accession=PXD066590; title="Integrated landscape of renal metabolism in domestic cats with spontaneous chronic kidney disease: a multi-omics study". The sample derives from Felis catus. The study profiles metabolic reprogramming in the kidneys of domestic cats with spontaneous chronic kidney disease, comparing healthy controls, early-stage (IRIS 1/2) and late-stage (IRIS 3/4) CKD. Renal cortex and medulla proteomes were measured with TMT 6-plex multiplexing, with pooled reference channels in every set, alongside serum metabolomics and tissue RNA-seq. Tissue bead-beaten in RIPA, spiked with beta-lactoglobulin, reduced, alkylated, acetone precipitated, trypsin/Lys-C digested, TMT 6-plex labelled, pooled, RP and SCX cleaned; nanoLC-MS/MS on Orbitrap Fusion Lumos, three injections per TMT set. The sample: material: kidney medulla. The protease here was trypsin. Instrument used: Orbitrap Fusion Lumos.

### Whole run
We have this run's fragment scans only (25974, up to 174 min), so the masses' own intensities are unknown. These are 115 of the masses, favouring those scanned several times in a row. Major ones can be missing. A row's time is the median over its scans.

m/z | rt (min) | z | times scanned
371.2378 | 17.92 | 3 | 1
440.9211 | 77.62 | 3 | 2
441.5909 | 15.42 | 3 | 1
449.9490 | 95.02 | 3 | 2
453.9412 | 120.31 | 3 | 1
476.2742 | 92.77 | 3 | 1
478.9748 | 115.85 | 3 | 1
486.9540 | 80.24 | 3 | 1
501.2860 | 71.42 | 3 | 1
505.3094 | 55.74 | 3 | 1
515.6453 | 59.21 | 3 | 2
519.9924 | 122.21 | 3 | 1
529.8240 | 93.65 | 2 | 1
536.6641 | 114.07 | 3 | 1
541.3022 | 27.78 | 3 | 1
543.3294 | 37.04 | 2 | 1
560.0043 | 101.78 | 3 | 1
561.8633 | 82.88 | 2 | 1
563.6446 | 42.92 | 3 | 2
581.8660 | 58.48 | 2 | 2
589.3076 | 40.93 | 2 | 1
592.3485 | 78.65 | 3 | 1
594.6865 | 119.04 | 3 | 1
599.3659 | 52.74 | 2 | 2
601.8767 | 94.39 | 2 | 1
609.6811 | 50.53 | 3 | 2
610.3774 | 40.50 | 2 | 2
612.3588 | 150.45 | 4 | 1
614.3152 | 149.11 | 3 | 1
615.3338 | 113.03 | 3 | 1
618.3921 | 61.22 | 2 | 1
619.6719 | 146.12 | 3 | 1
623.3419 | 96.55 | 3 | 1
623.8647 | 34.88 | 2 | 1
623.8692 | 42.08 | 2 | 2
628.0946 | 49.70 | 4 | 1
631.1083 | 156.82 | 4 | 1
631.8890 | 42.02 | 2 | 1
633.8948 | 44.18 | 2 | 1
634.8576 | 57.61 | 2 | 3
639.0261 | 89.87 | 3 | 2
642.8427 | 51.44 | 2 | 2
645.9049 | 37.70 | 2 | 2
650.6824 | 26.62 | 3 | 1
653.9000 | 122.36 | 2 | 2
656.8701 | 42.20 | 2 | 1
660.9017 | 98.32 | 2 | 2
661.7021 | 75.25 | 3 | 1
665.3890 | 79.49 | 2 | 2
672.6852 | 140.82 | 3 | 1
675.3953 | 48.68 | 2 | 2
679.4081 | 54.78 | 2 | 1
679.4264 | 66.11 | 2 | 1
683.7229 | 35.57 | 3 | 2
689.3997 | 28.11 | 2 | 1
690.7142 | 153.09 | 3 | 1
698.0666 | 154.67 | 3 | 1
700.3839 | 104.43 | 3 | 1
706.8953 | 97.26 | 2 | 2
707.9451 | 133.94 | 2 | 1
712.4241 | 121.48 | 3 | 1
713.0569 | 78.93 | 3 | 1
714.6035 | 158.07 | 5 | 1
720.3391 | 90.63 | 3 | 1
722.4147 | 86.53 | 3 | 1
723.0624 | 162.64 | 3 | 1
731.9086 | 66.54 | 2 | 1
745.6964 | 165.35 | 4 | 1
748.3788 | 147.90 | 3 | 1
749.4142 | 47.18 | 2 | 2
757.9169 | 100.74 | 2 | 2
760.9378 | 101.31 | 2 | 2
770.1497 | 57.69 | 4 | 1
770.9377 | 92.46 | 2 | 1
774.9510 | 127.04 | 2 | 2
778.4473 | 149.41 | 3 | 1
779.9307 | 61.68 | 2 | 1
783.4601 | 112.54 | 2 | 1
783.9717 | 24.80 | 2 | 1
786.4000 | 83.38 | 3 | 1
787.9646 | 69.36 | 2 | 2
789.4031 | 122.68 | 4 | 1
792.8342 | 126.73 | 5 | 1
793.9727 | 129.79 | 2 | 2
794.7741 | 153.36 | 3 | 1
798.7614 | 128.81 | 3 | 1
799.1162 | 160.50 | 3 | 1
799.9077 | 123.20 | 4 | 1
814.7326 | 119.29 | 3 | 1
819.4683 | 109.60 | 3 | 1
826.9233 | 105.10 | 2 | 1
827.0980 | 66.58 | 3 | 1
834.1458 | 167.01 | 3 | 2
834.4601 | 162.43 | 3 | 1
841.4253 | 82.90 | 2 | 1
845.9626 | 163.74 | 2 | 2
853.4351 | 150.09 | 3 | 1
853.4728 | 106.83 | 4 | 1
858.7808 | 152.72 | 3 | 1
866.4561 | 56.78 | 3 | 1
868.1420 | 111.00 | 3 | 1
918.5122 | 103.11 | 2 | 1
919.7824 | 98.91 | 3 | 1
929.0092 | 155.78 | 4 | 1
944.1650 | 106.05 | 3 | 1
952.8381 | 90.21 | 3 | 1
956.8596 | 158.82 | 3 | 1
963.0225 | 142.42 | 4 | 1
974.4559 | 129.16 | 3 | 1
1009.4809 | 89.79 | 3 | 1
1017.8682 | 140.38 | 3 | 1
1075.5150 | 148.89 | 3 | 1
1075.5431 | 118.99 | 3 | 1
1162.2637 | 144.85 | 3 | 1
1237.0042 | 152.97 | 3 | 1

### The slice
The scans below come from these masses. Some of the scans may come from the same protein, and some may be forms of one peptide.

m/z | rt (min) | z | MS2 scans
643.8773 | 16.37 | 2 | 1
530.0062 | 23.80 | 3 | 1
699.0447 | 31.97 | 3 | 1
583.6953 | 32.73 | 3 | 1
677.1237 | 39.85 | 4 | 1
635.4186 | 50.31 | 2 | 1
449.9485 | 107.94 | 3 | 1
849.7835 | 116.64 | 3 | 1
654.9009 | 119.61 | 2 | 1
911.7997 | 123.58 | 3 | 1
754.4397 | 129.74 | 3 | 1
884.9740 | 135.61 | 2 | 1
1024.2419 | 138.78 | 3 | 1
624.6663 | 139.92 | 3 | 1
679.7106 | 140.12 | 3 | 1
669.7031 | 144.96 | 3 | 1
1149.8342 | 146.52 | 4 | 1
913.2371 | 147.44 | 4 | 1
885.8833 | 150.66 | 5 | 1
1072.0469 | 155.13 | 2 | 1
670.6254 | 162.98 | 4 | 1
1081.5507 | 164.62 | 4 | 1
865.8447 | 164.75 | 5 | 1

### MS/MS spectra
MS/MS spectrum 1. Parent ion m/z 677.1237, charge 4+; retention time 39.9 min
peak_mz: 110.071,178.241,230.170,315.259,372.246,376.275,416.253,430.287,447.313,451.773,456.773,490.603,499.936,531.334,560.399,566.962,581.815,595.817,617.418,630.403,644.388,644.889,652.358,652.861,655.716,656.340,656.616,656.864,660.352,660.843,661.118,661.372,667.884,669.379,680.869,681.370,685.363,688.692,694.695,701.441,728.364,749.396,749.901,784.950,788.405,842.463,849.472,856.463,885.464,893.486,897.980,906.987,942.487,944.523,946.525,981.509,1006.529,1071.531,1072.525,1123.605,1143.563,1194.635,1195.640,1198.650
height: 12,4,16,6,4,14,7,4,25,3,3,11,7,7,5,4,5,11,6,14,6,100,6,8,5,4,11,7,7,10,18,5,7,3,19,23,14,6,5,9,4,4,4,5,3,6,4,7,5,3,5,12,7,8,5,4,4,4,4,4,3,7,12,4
What each peak is: y1+ at 376.275; y2+ at 447.313; y3+ at 560.399; y4+ at 617.418; b2+ at 430.287; b3+ at 531.334; b4+ at 630.403; b5+ at 701.441; b7+ at 944.523; b14++ at 856.463; b15++ at 906.987; b15-H2O++ at 897.980; prec-CH4SO++++ at 661.118; whole tag at 230.170; prec-CH4SO++++ 13C at 661.372
ID: (+229.16)-SITVAQDEGIRPNTTM(+15.99)EGLAK(+229.16)
Confidence: 0.90
Also possible: none
Protein: Acetyl-CoA acyltransferase 1 (ACAA1, A0ABI7WP67)

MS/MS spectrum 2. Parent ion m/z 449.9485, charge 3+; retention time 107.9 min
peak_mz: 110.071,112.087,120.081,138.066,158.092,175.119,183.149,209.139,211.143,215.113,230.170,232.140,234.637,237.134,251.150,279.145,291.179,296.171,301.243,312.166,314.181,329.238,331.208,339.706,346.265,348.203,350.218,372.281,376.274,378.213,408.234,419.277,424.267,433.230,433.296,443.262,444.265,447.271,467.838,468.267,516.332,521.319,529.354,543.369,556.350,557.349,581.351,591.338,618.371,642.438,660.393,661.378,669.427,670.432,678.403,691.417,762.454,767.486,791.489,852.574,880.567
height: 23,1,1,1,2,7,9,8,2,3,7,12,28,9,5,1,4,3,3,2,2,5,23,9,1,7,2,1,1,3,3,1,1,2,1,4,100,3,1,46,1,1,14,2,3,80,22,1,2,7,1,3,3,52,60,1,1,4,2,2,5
What each peak is: y1+ at 175.119; y2+ at 232.140; y3+ at 331.208; y4+ at 468.267; y4++ at 234.637; y5+ at 581.351; y5++ at 291.179; y6+ at 678.403; y6++ at 339.706; y7+ at 791.489; b1+ at 329.238; b2+ at 444.265; b3+ at 557.349; b4+ at 670.432; b5+ at 767.486; b6+ at 880.567; y1-NH3+ at 158.092; y2-NH3+ at 215.113; y3-NH3+ at 314.181; y6-NH3+ at 661.378; a1+ at 301.243; a3+ at 529.354; a4+ at 642.438; a6+ at 852.574; int LP-CO at 183.149; int HV-CO at 209.139; int LP at 211.143; int HV at 237.134; int LH at 251.150; int PLH at 348.203; int LHV at 350.218; int PLHV at 447.271; immonium H at 110.071; immonium R-NH3 at 112.087; whole tag at 230.170
ID: (+229.16)-VDLLPLHVGR
Confidence: 0.99
Also possible: none
Protein: Protein-glutamine gamma-glutamyltransferase 2 (TGM2, A0ABI7XZM1)

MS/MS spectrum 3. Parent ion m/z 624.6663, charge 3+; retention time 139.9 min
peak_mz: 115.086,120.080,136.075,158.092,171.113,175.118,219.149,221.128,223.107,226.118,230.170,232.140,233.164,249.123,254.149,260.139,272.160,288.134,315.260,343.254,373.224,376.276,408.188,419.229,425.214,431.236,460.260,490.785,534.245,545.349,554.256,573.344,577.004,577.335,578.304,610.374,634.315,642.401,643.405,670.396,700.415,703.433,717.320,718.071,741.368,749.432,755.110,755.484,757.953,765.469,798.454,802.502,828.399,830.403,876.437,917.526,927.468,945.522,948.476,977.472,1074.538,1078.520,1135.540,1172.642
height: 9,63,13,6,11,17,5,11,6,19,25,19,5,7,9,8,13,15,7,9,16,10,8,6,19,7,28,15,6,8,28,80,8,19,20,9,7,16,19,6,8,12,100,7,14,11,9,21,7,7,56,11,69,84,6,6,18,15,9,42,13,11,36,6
What each peak is: y1+ at 175.118; y3+ at 431.236; y4+ at 578.304; y5+ at 741.368; y6+ at 828.399; y7+ at 927.468; y8+ at 1074.538; b2+ at 460.260; b3+ at 573.344; b4+ at 670.396; b5+ at 798.454; b6+ at 945.522; y1-NH3+ at 158.092; a3+ at 545.349; a4+ at 642.401; a6+ at 917.526; immonium F at 120.080; immonium Y at 136.075; whole tag at 230.170
ID: (+229.16)-TELPQFVSYFQQR
Confidence: 0.99
Also possible: none
Protein: Tubulin--tyrosine ligase-like protein 12 SET-like domain-containing protein (TTLL12, A0ABI7ZRJ5)

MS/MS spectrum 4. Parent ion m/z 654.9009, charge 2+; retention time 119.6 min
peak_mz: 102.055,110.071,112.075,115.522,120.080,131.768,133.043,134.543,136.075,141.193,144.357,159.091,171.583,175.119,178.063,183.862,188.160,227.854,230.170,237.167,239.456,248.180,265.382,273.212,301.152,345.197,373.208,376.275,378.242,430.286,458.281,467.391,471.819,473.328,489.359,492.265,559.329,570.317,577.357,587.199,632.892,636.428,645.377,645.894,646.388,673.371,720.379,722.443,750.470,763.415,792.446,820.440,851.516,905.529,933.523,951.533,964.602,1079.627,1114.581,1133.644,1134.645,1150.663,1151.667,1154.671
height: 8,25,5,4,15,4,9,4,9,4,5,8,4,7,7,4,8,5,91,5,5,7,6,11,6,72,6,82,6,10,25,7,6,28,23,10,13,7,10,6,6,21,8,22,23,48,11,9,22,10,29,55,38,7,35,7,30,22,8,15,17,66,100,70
What each peak is: y1+ at 376.275; y2+ at 489.359; y3+ at 636.428; y4+ at 750.470; y5+ at 851.516; y6+ at 964.602; b1+ at 345.197; b2+ at 458.281; b3+ at 559.329; b4+ at 673.371; b5+ at 820.440; b6+ at 933.523; a2+ at 430.286; a4+ at 645.377; a5+ at 792.446; a6+ at 905.529; prec-H2O++ at 645.894; prec-NH3++ at 646.388; immonium F at 120.080; whole tag at 230.170
ID: (+229.16)-DLTNFLK(+229.16)
Confidence: 0.99
Also possible: none
Protein: Collagen type VI alpha 3 chain (COL6A3, A0ABI7X184)

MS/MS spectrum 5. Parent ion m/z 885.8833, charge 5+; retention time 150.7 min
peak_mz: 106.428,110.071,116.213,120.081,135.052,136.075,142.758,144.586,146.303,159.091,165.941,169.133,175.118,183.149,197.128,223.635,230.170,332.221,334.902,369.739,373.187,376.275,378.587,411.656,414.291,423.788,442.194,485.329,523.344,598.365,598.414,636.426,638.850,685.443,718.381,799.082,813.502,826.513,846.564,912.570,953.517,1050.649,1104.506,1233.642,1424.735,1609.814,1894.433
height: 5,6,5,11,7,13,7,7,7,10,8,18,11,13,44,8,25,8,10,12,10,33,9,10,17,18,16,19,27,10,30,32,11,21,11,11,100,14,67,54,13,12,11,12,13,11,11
What each peak is: y1+ at 376.275; y2+ at 523.344; y3+ at 636.426; y5+ at 846.564; y5++ at 423.788; y7+ at 1050.649; y19++ at 1233.642; y23++ at 1424.735; y27++ at 1609.814; b2+ at 414.291; b3+ at 485.329; b4+ at 598.414; b5+ at 685.443; b7+ at 813.502; b8+ at 912.570; int VP-CO at 169.133; int VP at 197.128; int PGTDA at 442.194; immonium H at 110.071; immonium F at 120.081; immonium Y at 136.075; whole tag at 230.170
ID: (+229.16)-AIAISAGVPVVPGTDAPITSLHEAHEFSNTYGFPIIFK(+229.16)
Confidence: 0.90
Also possible: none
Protein: pyruvate carboxylase (PC, A0ABI8ASF2)

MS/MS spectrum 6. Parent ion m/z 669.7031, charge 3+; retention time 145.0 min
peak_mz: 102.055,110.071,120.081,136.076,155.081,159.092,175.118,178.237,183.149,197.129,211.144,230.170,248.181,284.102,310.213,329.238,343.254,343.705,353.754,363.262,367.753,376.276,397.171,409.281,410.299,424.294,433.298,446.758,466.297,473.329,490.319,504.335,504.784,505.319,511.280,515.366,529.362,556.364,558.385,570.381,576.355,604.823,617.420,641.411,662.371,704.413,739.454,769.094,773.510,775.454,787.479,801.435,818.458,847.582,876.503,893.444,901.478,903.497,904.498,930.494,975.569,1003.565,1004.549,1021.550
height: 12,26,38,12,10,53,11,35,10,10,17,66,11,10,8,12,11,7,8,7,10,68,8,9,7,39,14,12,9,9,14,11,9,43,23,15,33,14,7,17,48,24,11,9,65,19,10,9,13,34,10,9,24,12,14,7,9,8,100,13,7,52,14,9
What each peak is: y1+ at 376.276; y2+ at 505.319; y3+ at 576.355; y4+ at 704.413; y5+ at 818.458; b2+ at 490.319; b4+ at 662.371; b5+ at 775.454; b6+ at 904.498; b7+ at 1003.565; y4-H2O++ at 343.705; y5-NH3+ at 801.435; a6+ at 876.503; a7+ at 975.569; immonium E at 102.055; immonium F at 120.081; immonium W at 159.092; whole tag at 230.170
ID: (+229.16)-FLGDIEVWNQAEK(+229.16)
Confidence: 0.99
Also possible: none
Protein: threonine--tRNA ligase (TARS1, A0ABI7Z6J8)

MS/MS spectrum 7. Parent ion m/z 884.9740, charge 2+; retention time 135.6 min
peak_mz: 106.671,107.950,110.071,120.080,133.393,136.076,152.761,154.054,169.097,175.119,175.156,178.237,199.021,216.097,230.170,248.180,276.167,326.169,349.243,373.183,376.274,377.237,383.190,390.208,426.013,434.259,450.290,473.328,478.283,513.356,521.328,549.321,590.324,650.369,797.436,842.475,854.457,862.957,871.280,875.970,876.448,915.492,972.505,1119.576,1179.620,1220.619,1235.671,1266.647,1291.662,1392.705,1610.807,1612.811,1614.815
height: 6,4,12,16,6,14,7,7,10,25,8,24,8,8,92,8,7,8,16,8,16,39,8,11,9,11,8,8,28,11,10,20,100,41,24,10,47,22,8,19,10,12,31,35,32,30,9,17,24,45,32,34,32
What each peak is: y1+ at 175.119; y2+ at 276.167; y3+ at 390.208; y5+ at 590.324; y8+ at 915.492; y9+ at 972.505; y10+ at 1119.576; y11+ at 1220.619; y12+ at 1291.662; y13+ at 1392.705; b1+ at 377.237; b2+ at 478.283; b3+ at 549.321; b4+ at 650.369; b5+ at 797.436; b6+ at 854.457; b9+ at 1179.620; b10+ at 1266.647; y3-NH3+ at 373.183; a1+ at 349.243; a2+ at 450.290; a3+ at 521.328; prec-H2O++ at 875.970; int NT at 216.097; int PLD at 326.169; int GPLD at 383.190; immonium F at 120.080; whole tag at 230.170
ID: (+229.16)-FTATFGPLDSLNTR
Confidence: 0.99
Also possible: none
Protein: pyruvate carboxylase (PC, A0ABI8ASF2)

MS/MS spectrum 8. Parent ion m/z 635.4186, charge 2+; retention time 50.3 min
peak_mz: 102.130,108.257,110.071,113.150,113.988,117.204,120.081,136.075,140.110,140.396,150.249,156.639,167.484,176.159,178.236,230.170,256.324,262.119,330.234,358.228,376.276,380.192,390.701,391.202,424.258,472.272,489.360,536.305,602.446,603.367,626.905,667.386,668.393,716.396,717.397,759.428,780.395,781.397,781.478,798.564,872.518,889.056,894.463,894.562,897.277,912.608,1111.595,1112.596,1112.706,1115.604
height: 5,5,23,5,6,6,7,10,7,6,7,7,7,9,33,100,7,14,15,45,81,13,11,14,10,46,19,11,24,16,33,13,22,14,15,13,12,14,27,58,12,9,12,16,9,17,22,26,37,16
What each peak is: y1+ at 376.276; y2+ at 489.360; y5+ at 798.564; y6+ at 912.608; b1+ at 358.228; b2+ at 472.272; b5+ at 781.478; b6+ at 894.562; a1+ at 330.234; prec-NH3++ at 626.905; int NPLV at 424.258; whole tag at 230.170
ID: (+229.16)-QNPLVLK(+229.16)
Confidence: 0.55
Also possible: (+229.16)-QNPVLLK(+229.16) (0.20)
The order of two neighbouring residues is in doubt.
Protein: Poly [ADP-ribose] polymerase (PARP14, A0ABI7Y3X6), if the peptide is right

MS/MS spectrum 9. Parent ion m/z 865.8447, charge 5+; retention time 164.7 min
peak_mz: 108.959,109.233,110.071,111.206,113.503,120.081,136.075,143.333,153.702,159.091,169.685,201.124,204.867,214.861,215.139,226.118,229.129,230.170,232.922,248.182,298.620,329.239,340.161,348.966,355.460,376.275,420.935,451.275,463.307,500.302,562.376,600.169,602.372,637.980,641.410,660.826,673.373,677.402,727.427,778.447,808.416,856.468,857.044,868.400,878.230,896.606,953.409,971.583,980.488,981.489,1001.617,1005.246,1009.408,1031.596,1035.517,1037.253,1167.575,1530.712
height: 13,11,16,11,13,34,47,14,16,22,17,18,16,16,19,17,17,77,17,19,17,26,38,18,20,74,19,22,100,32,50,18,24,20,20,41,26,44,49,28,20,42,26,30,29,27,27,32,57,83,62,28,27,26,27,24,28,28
What each peak is: y1+ at 376.275; y2+ at 463.307; y3+ at 562.376; y4+ at 677.402; y5+ at 778.447; y8+ at 1031.596; b1+ at 329.239; b3+ at 500.302; b5+ at 727.427; b6+ at 856.468; immonium H at 110.071; whole tag at 230.170
ID: (+229.16)-VGNVQELSELSEQVLETLHDAMHETLC(+57.02)PGVTDVSK(+229.16) selected as M+2
Confidence: 0.90
Also possible: none
Protein: Collagen type VI alpha 3 chain (COL6A3, A0ABI7X184)

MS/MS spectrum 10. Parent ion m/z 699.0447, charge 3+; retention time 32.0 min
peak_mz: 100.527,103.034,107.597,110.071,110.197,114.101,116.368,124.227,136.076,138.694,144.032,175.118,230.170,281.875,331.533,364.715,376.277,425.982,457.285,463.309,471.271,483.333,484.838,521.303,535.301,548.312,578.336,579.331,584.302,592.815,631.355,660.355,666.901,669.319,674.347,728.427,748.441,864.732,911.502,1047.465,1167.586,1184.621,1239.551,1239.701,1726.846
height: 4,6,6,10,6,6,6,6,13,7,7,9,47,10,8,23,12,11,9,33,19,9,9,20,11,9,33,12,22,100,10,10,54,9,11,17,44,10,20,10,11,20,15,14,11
What each peak is: y1+ at 376.277; y2+ at 463.309; y3+ at 578.336; y5+ at 748.441; y6+ at 911.502; b5+ at 728.427; b5++ at 364.715; b7++ at 471.271; b8++ at 535.301; b9+ at 1184.621; b9++ at 592.815; b10++ at 674.347; b9-NH3+ at 1167.586; b9-NH3++ at 584.302; immonium Y at 136.076; whole tag at 230.170
ID: (+229.16)-RAAAEVNQDYGLDSK(+229.16)
Confidence: 0.99
Also possible: none
Protein: Fumarate hydratase, mitochondrial (FH, A0ABI7WHS5)

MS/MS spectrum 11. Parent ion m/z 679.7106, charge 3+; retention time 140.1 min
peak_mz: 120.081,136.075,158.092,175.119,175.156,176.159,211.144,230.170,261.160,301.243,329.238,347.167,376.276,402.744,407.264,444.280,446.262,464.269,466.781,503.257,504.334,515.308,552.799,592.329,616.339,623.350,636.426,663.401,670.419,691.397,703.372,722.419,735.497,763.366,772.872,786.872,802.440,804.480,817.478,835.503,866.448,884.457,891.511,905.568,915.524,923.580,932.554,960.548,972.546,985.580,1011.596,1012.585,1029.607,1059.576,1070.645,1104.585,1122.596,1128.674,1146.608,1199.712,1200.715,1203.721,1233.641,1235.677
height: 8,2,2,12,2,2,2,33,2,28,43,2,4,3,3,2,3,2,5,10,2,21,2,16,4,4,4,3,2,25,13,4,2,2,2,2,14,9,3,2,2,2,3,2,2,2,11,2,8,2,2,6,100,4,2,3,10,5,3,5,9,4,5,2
What each peak is: y1+ at 175.119; y3+ at 347.167; y5+ at 503.257; y6+ at 616.339; y7+ at 703.372; y8+ at 802.440; y9+ at 915.524; y10+ at 972.546; y11+ at 1059.576; y12+ at 1146.608; y13+ at 1233.641; b2+ at 464.269; b3+ at 592.329; b4+ at 691.397; b5+ at 804.480; b6+ at 891.511; b9+ at 1122.596; b10+ at 1235.677; y1-NH3+ at 158.092; b2-H2O+ at 446.262; b9-H2O+ at 1104.585; a4+ at 663.401; immonium F at 120.081; whole tag at 230.170
ID: (+229.16)-FSQVISSSGIVSLGVGDR
Confidence: 0.99
Also possible: none
Protein: Collagen type VI alpha 3 chain (COL6A3, A0ABI7X184)

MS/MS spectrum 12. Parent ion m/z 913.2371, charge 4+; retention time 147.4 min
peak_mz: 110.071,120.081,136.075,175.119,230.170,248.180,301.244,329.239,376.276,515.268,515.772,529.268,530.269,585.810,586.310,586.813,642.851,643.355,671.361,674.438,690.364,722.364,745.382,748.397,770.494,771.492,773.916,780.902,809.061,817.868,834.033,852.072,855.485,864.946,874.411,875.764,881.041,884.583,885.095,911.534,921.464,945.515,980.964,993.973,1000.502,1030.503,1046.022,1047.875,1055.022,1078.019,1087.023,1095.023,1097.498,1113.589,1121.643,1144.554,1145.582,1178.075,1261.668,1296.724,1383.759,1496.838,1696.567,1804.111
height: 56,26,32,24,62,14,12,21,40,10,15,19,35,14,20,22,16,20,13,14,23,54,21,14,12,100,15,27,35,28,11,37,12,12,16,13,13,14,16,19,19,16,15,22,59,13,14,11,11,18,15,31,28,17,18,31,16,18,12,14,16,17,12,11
What each peak is: y1+ at 376.276; y4+ at 674.438; y5+ at 771.492; y6+ at 884.583; b8+ at 1097.498; b13++ at 817.868; b14++ at 874.411; b17++ at 980.964; b18++ at 1030.503; b19++ at 1095.023; b20++ at 1144.554; b21+++ at 809.061; b22+++ at 852.072; b23+++ at 885.095; b3-NH3+ at 515.268; immonium H at 110.071; immonium F at 120.081; whole tag at 230.170
ID: (+229.16)-SQSSN(+0.98)DTFPTAMHIAAAVEVHEVLLPGLQK(+229.16)
Confidence: 0.60
Also possible: (+229.16)-SQ(+0.98)SSNDTFPTAMHIAAAVEVHEVLLPGLQK(+229.16) (0.35)
The site of the modification is ambiguous.
Protein: Fumarate hydratase, mitochondrial (FH, A0ABI7WHS5)

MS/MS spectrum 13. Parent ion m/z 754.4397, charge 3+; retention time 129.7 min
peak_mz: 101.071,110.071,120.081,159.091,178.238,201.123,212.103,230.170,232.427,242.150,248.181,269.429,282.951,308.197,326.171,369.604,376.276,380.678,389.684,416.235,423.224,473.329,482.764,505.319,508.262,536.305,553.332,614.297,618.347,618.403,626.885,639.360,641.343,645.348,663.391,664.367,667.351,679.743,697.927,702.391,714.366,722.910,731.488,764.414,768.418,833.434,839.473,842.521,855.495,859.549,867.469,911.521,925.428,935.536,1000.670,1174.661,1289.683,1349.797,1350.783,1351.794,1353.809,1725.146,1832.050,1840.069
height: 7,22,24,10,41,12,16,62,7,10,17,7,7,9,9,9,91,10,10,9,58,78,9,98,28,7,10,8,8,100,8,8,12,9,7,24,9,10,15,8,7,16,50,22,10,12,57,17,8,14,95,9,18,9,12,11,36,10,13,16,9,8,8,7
What each peak is: y1+ at 376.276; y2+ at 505.319; y3+ at 618.403; y4+ at 731.488; y5+ at 859.549; y10++ at 697.927; b7+ at 667.351; b9+ at 867.469; b10++ at 482.764; b12+ at 1174.661; b13+ at 1289.683; b13++ at 645.348; y5-NH3+ at 842.521; a2+ at 201.123; a7+ at 639.360; a9+ at 839.473; int LQ at 242.150; int LPP at 308.197; int PLD at 326.171; int PPLD at 423.224; int PPLDL at 536.305; int PPLDLQ at 664.367; immonium Q at 101.071; whole tag at 230.170
ID: VEGRPGASLPPLDLQLLEK(+229.16)
Confidence: 0.99
Also possible: none
Protein: pyruvate carboxylase (PC, A0ABI8ASF2)

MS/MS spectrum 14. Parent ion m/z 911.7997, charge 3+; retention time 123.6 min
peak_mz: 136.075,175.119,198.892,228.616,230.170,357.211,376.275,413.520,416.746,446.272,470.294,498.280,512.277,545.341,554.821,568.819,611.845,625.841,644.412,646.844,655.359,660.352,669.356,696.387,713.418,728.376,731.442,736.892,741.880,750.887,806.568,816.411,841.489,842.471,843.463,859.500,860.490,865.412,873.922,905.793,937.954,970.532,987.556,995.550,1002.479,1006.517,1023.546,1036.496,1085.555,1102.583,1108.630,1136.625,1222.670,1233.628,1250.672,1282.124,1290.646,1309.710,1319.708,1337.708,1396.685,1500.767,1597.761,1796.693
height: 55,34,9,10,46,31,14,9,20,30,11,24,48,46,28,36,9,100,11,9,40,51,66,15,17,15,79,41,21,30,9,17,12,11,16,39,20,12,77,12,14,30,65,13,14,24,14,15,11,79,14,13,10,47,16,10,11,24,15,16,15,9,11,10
What each peak is: y1+ at 175.119; y4+ at 446.272; y5+ at 545.341; y6+ at 644.412; y7+ at 731.442; y8+ at 859.500; y9+ at 987.556; y10+ at 1102.583; y11+ at 1233.628; y12+ at 1396.685; y14+ at 1597.761; b4+ at 713.418; b4++ at 357.211; b5+ at 860.490; b6+ at 1023.546; b6++ at 512.277; b7+ at 1136.625; b7++ at 568.819; b8+ at 1250.672; b8++ at 625.841; b9+ at 1337.708; b9++ at 669.356; b10+ at 1500.767; b10++ at 750.887; b11++ at 816.411; b12++ at 873.922; b13++ at 937.954; y8-H2O+ at 841.489; y9-NH3+ at 970.532; y10-NH3+ at 1085.555; y17-NH3++ at 1002.479; b2-NH3+ at 470.294; b4-NH3+ at 696.387; b5-H2O+ at 842.471; b5-NH3+ at 843.463; b6-NH3+ at 1006.517; b9-H2O+ at 1319.708; b9-H2O++ at 660.352; b10-H2O++ at 741.880; b12-NH3++ at 865.412; b15-H2O++ at 1036.496; a6+ at 995.550; a7+ at 1108.630; a9+ at 1309.710; prec-H2O+++ at 905.793; immonium Y at 136.075; whole tag at 230.170
ID: (+229.16)-TRPEFYLNSYMDQQSVVSAIR
Confidence: 0.99
Also possible: none
Protein: Collagen type VI alpha 3 chain (COL6A3, A0ABI7X184)

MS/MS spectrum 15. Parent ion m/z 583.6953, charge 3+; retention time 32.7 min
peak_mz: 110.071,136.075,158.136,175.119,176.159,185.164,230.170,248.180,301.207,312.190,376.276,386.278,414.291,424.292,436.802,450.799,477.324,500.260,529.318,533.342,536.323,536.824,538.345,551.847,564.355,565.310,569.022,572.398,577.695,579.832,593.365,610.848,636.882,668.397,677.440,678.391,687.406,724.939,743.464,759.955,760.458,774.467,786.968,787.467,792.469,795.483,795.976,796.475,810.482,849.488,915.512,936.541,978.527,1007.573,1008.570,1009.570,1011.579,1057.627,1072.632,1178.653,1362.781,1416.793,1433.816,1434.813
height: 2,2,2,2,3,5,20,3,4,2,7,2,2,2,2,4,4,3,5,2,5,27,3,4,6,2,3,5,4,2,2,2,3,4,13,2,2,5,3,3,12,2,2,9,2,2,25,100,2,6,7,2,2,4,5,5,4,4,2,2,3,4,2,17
What each peak is: y1+ at 376.276; y2+ at 477.324; y3+ at 564.355; y4+ at 677.440; y5+ at 792.469; y6+ at 849.488; y7+ at 978.527; y8++ at 668.397; y9++ at 724.939; b1+ at 301.207; b2+ at 414.291; b3++ at 386.278; b4++ at 450.799; b6+ at 1072.632; b6++ at 536.824; b7++ at 593.365; b8++ at 636.882; b9++ at 687.406; prec-H2O+++ at 577.695; whole tag at 230.170
ID: (+229.16)-AIK(+229.16)EGDLSTK(+229.16)
Confidence: 0.99
Also possible: none
Protein: Protein-glutamine gamma-glutamyltransferase 2 (TGM2, A0ABI7XZM1)

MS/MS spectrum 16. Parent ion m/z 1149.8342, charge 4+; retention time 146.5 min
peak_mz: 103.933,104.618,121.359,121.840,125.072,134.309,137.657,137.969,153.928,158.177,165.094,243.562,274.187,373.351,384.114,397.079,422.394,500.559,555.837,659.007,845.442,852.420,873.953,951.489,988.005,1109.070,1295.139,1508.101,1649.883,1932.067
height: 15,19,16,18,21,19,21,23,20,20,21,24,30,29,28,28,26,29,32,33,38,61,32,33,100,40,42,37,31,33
What each peak is: y2+ at 274.187; y7+ at 852.420; y8+ at 951.489; b6++ at 555.837; b10++ at 845.442; b11++ at 873.953; b13++ at 988.005; b13+++ at 659.007; b15++ at 1109.070; b19-H2O++ at 1295.139
ID: (+229.16)-K(+229.16)EHSGLYQC(+57.02)QGLDLETMASLPSEQQELLVNYVSDVR selected as M+1
Confidence: 0.60
Also possible: none
Protein: Melanoma cell adhesion molecule (MCAM, A0ABI7YRR8), if the peptide is right

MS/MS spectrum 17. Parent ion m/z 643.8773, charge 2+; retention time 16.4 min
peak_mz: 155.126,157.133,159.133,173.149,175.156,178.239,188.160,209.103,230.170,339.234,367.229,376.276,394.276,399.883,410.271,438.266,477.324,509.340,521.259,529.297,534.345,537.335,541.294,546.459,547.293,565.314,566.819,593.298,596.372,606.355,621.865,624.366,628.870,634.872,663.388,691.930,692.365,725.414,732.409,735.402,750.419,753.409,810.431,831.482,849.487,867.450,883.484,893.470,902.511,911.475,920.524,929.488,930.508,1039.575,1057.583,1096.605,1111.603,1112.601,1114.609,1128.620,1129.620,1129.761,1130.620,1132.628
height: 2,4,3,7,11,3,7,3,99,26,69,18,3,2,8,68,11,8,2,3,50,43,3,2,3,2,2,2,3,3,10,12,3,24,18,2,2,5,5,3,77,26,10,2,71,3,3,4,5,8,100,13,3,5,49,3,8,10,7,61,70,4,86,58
What each peak is: y1+ at 376.276; y2+ at 477.324; y3+ at 534.345; y4+ at 663.388; y5+ at 750.419; y6+ at 849.487; y7+ at 920.524; b1+ at 367.229; b2+ at 438.266; b3+ at 537.335; b4+ at 624.366; b5+ at 753.409; b6+ at 810.431; b7+ at 911.475; y5-H2O+ at 732.409; y6-H2O+ at 831.482; y7-H2O+ at 902.511; b4-H2O+ at 606.355; b5-H2O+ at 735.402; b7-H2O+ at 893.470; a1+ at 339.234; a2+ at 410.271; a3+ at 509.340; a4+ at 596.372; a5+ at 725.414; a7+ at 883.484; prec-H2O++ at 634.872; whole tag at 230.170
ID: (+229.16)-HAVSEGTK(+229.16)
Confidence: 0.99
Also possible: none
Protein: Histone H2B (H2BC4, A0ABI7Y7W4)

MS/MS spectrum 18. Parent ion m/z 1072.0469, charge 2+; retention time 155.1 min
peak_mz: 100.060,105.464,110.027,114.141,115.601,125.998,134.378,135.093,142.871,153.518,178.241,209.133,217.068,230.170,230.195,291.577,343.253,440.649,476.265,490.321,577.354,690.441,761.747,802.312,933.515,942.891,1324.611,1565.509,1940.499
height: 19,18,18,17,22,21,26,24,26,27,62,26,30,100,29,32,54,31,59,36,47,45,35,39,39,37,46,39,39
What each peak is: y4+ at 476.265; y12+ at 1324.611; b1+ at 343.253; b2+ at 490.321; b3+ at 577.354; b4+ at 690.441; b6+ at 933.515; whole tag at 230.170
ID: (+229.16)-LFSIENWGGATFDVAMR
Confidence: 0.90
Also possible: none
Protein: pyruvate carboxylase (PC, A0ABI8ASF2)

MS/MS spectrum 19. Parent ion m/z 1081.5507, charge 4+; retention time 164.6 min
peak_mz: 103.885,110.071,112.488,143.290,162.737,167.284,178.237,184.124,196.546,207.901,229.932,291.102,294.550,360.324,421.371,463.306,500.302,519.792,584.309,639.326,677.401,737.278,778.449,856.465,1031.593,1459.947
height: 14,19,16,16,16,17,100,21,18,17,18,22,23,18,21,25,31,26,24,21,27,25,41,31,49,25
What each peak is: y2+ at 463.306; y4+ at 677.401; y5+ at 778.449; y8+ at 1031.593; b3+ at 500.302; b6+ at 856.465; immonium H at 110.071
ID: (+229.16)-VGNVQELSELSEQVLETLHDAMHETLC(+57.02)PGVTDVSK(+229.16)
Confidence: 0.60
Also possible: none
Protein: Collagen type VI alpha 3 chain (COL6A3, A0ABI7X184), if the peptide is right

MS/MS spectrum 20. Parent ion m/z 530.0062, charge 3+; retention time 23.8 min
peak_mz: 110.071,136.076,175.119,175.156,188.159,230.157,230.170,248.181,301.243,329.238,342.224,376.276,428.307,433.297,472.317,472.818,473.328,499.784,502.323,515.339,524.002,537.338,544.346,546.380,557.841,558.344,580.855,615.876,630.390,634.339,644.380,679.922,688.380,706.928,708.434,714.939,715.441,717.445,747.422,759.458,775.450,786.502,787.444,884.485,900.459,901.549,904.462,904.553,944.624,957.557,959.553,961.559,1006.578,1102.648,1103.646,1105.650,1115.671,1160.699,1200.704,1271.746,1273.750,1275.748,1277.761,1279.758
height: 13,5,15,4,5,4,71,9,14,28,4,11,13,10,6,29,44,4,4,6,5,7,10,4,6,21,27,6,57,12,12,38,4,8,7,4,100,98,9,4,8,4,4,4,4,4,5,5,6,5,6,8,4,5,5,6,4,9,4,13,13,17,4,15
What each peak is: y1+ at 376.276; y2+ at 473.328; y5+ at 944.624; y5++ at 472.818; y6++ at 537.338; y7+ at 1160.699; y7++ at 580.855; y8++ at 630.390; b1+ at 329.238; b2+ at 428.307; b3+ at 515.339; b4+ at 644.380; b7+ at 1115.671; b7++ at 558.344; a1+ at 301.243; prec-H2O+++ at 524.002; whole tag at 230.170
ID: (+229.16)-VVSEGGK(+229.16)PK(+229.16)
Confidence: 0.99
Also possible: none
Protein: Heat shock protein family A (Hsp70) member 2 (HSPA2, A0ABI8A679)

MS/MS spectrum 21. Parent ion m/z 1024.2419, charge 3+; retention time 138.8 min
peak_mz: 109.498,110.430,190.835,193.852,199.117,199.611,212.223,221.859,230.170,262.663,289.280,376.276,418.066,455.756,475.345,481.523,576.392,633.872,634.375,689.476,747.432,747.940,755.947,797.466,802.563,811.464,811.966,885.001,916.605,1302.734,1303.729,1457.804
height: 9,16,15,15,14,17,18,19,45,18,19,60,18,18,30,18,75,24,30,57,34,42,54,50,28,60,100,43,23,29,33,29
What each peak is: y1+ at 376.276; y2+ at 475.345; y3+ at 576.392; y4+ at 689.476; y5+ at 802.563; y6+ at 916.605; y9+ at 1302.734; b9++ at 633.872; b11++ at 747.432; b12++ at 811.464; b13++ at 885.001; whole tag at 230.170; b9++ 13C at 634.375; b11++ 13C at 747.940; b12++ 13C at 811.966; y9+ 13C at 1303.729
ID: (+229.16)-LSQERPNVLLNQFPC(+57.02)ENLLTVK(+229.16)
Confidence: 0.90
Also possible: none
Protein: Tubulin--tyrosine ligase-like protein 12 SET-like domain-containing protein (TTLL12, A0ABI7ZRJ5)

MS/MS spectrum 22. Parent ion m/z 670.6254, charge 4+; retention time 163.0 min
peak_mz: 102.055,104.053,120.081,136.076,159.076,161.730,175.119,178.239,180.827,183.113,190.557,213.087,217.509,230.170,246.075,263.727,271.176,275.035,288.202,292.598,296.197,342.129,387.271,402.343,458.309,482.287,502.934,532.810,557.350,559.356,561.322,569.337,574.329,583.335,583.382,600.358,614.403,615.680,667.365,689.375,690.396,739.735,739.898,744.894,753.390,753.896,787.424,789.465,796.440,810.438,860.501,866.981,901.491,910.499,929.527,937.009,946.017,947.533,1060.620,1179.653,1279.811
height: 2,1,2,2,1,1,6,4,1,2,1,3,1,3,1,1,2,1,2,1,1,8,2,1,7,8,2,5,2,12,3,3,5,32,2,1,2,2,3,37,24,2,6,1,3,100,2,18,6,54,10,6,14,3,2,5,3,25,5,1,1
What each peak is: y1+ at 175.119; y2+ at 288.202; y3+ at 387.271; y4+ at 458.309; y5+ at 559.356; y6+ at 690.396; y7+ at 789.465; y8+ at 860.501; y9+ at 947.533; y10+ at 1060.620; b5++ at 482.287; b6++ at 532.810; b7++ at 583.335; b9++ at 689.375; b10++ at 753.896; b11++ at 810.438; b12++ at 866.981; b13++ at 910.499; b14++ at 946.017; y2-NH3+ at 271.176; y9-H2O+ at 929.527; b7-H2O++ at 574.329; b10-H2O++ at 744.894; b13-H2O++ at 901.491; b14-H2O++ at 937.009; int SA at 159.076; int PD at 213.087; int PDE at 342.129; immonium E at 102.055; immonium M at 104.053; immonium F at 120.081; whole tag at 230.170
ID: (+229.16)-GGFK(+229.16)DTTPDELLSAVMTAVLR
Confidence: 0.99
Also possible: none
Protein: Acetyl-CoA acyltransferase 1 (ACAA1, A0ABI7WP67)

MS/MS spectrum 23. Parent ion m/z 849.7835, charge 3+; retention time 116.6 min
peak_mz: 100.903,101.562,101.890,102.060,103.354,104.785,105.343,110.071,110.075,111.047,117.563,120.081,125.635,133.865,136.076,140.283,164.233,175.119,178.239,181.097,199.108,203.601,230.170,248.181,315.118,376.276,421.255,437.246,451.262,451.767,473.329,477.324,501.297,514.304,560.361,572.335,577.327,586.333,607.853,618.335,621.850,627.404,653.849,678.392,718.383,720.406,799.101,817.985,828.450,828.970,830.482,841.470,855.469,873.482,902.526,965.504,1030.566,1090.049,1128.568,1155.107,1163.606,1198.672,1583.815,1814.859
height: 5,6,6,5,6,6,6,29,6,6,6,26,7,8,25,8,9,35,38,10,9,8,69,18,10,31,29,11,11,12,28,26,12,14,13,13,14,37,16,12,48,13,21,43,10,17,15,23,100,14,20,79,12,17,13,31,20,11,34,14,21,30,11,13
What each peak is: y1+ at 175.119; y3+ at 421.255; y6+ at 720.406; y9+ at 965.504; y10+ at 1128.568; b7++ at 618.335; b8++ at 653.849; prec-CH4SO+++ at 828.450; immonium F at 120.081; immonium Y at 136.076; whole tag at 230.170
ID: (+229.16)-M(+15.99)K(+229.16)PMEGSALYTGSALDFVR
Confidence: 0.50
Also possible: (+229.16)-MK(+229.16)PM(+15.99)EGSALYTGSALDFVR (0.40)
The site of the modification is ambiguous.
Protein: Collagen type VI alpha 3 chain (COL6A3, A0ABI7X184)

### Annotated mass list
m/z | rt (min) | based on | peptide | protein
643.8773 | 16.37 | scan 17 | (+229.16)-HAVSEGTK(+229.16) | H2BC4
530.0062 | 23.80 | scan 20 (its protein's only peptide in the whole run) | (+229.16)-VVSEGGK(+229.16)PK(+229.16) | HSPA2 (rests on one peptide)
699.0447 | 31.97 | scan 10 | (+229.16)-RAAAEVNQDYGLDSK(+229.16) | Fumarate hydratase, mitochondrial (A0ABI7WHS5)
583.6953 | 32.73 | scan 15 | (+229.16)-AIK(+229.16)EGDLSTK(+229.16) | TGM2
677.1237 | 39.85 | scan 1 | (+229.16)-SITVAQDEGIRPNTTM(+15.99)EGLAK(+229.16) | ACAA1
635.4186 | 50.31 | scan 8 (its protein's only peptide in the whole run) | (+229.16)-QNPLVLK(+229.16) (uncertain) | PARP14, if the peptide is right (rests on one peptide)
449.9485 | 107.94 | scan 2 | (+229.16)-VDLLPLHVGR | TGM2
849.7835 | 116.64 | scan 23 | (+229.16)-M(+15.99)K(+229.16)PMEGSALYTGSALDFVR (site uncertain) | COL6A3
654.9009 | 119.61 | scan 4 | (+229.16)-DLTNFLK(+229.16) | COL6A3
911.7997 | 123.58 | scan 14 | (+229.16)-TRPEFYLNSYMDQQSVVSAIR | COL6A3
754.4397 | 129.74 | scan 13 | VEGRPGASLPPLDLQLLEK(+229.16) | pyruvate carboxylase (A0ABI8ASF2)
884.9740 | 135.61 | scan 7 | (+229.16)-FTATFGPLDSLNTR | pyruvate carboxylase (A0ABI8ASF2)
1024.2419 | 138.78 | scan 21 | (+229.16)-LSQERPNVLLNQFPC(+57.02)ENLLTVK(+229.16) | TTLL12
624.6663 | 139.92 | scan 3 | (+229.16)-TELPQFVSYFQQR | TTLL12
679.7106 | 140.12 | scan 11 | (+229.16)-FSQVISSSGIVSLGVGDR | COL6A3
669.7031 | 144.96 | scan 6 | (+229.16)-FLGDIEVWNQAEK(+229.16) | TARS1
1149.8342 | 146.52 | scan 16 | (+229.16)-K(+229.16)EHSGLYQC(+57.02)QGLDLETMASLPSEQQELLVNYVSDVR selected as M+1 (uncertain) | MCAM, if the peptide is right
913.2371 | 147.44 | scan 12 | (+229.16)-SQSSN(+0.98)DTFPTAMHIAAAVEVHEVLLPGLQK(+229.16) (site uncertain) | Fumarate hydratase, mitochondrial (A0ABI7WHS5)
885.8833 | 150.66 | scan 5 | (+229.16)-AIAISAGVPVVPGTDAPITSLHEAHEFSNTYGFPIIFK(+229.16) | pyruvate carboxylase (A0ABI8ASF2)
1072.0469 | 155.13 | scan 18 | (+229.16)-LFSIENWGGATFDVAMR | pyruvate carboxylase (A0ABI8ASF2)
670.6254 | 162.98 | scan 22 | (+229.16)-GGFK(+229.16)DTTPDELLSAVMTAVLR | ACAA1
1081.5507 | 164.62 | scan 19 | (+229.16)-VGNVQELSELSEQVLETLHDAMHETLC(+57.02)PGVTDVSK(+229.16) (uncertain) | COL6A3, if the peptide is right
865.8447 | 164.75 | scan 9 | (+229.16)-VGNVQELSELSEQVLETLHDAMHETLC(+57.02)PGVTDVSK(+229.16) selected as M+2 | COL6A3

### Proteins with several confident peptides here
- Scans 1 and 22: 2 peptides of Acetyl-CoA acyltransferase 1 (ACAA1, A0ABI7WP67). These scans cover residues 56-76 and 241-261 of its 426 residues.
- Scans 2 and 15: 2 peptides of Protein-glutamine gamma-glutamyltransferase 2 (TGM2, A0ABI7XZM1). These scans cover residues 481-490 and 755-764 of its 790 residues.
- Scans 3 and 21: 2 peptides of Tubulin--tyrosine ligase-like protein 12 SET-like domain-containing protein (TTLL12, A0ABI7ZRJ5). These scans cover residues 348-369 and 396-408 of its 645 residues.
- Scans 4, 9, 11, 14 and 23: 5 peptides of Collagen type VI alpha 3 chain (COL6A3, A0ABI7X184). These scans cover residues 309-327, 870-890, 1353-1370, 1593-1627 and 2367-2373 of its 2972 residues. Scan 19 may belong here too.
- Scans 5, 7, 13 and 18: 4 peptides of pyruvate carboxylase (PC, A0ABI8ASF2). These scans cover residues 222-259, 666-682, 1039-1057 and 1088-1101 of its 1243 residues.
- Scans 10 and 12: 2 peptides of Fumarate hydratase, mitochondrial (FH, A0ABI7WHS5). These scans cover residues 123-137 and 206-235 of its 532 residues.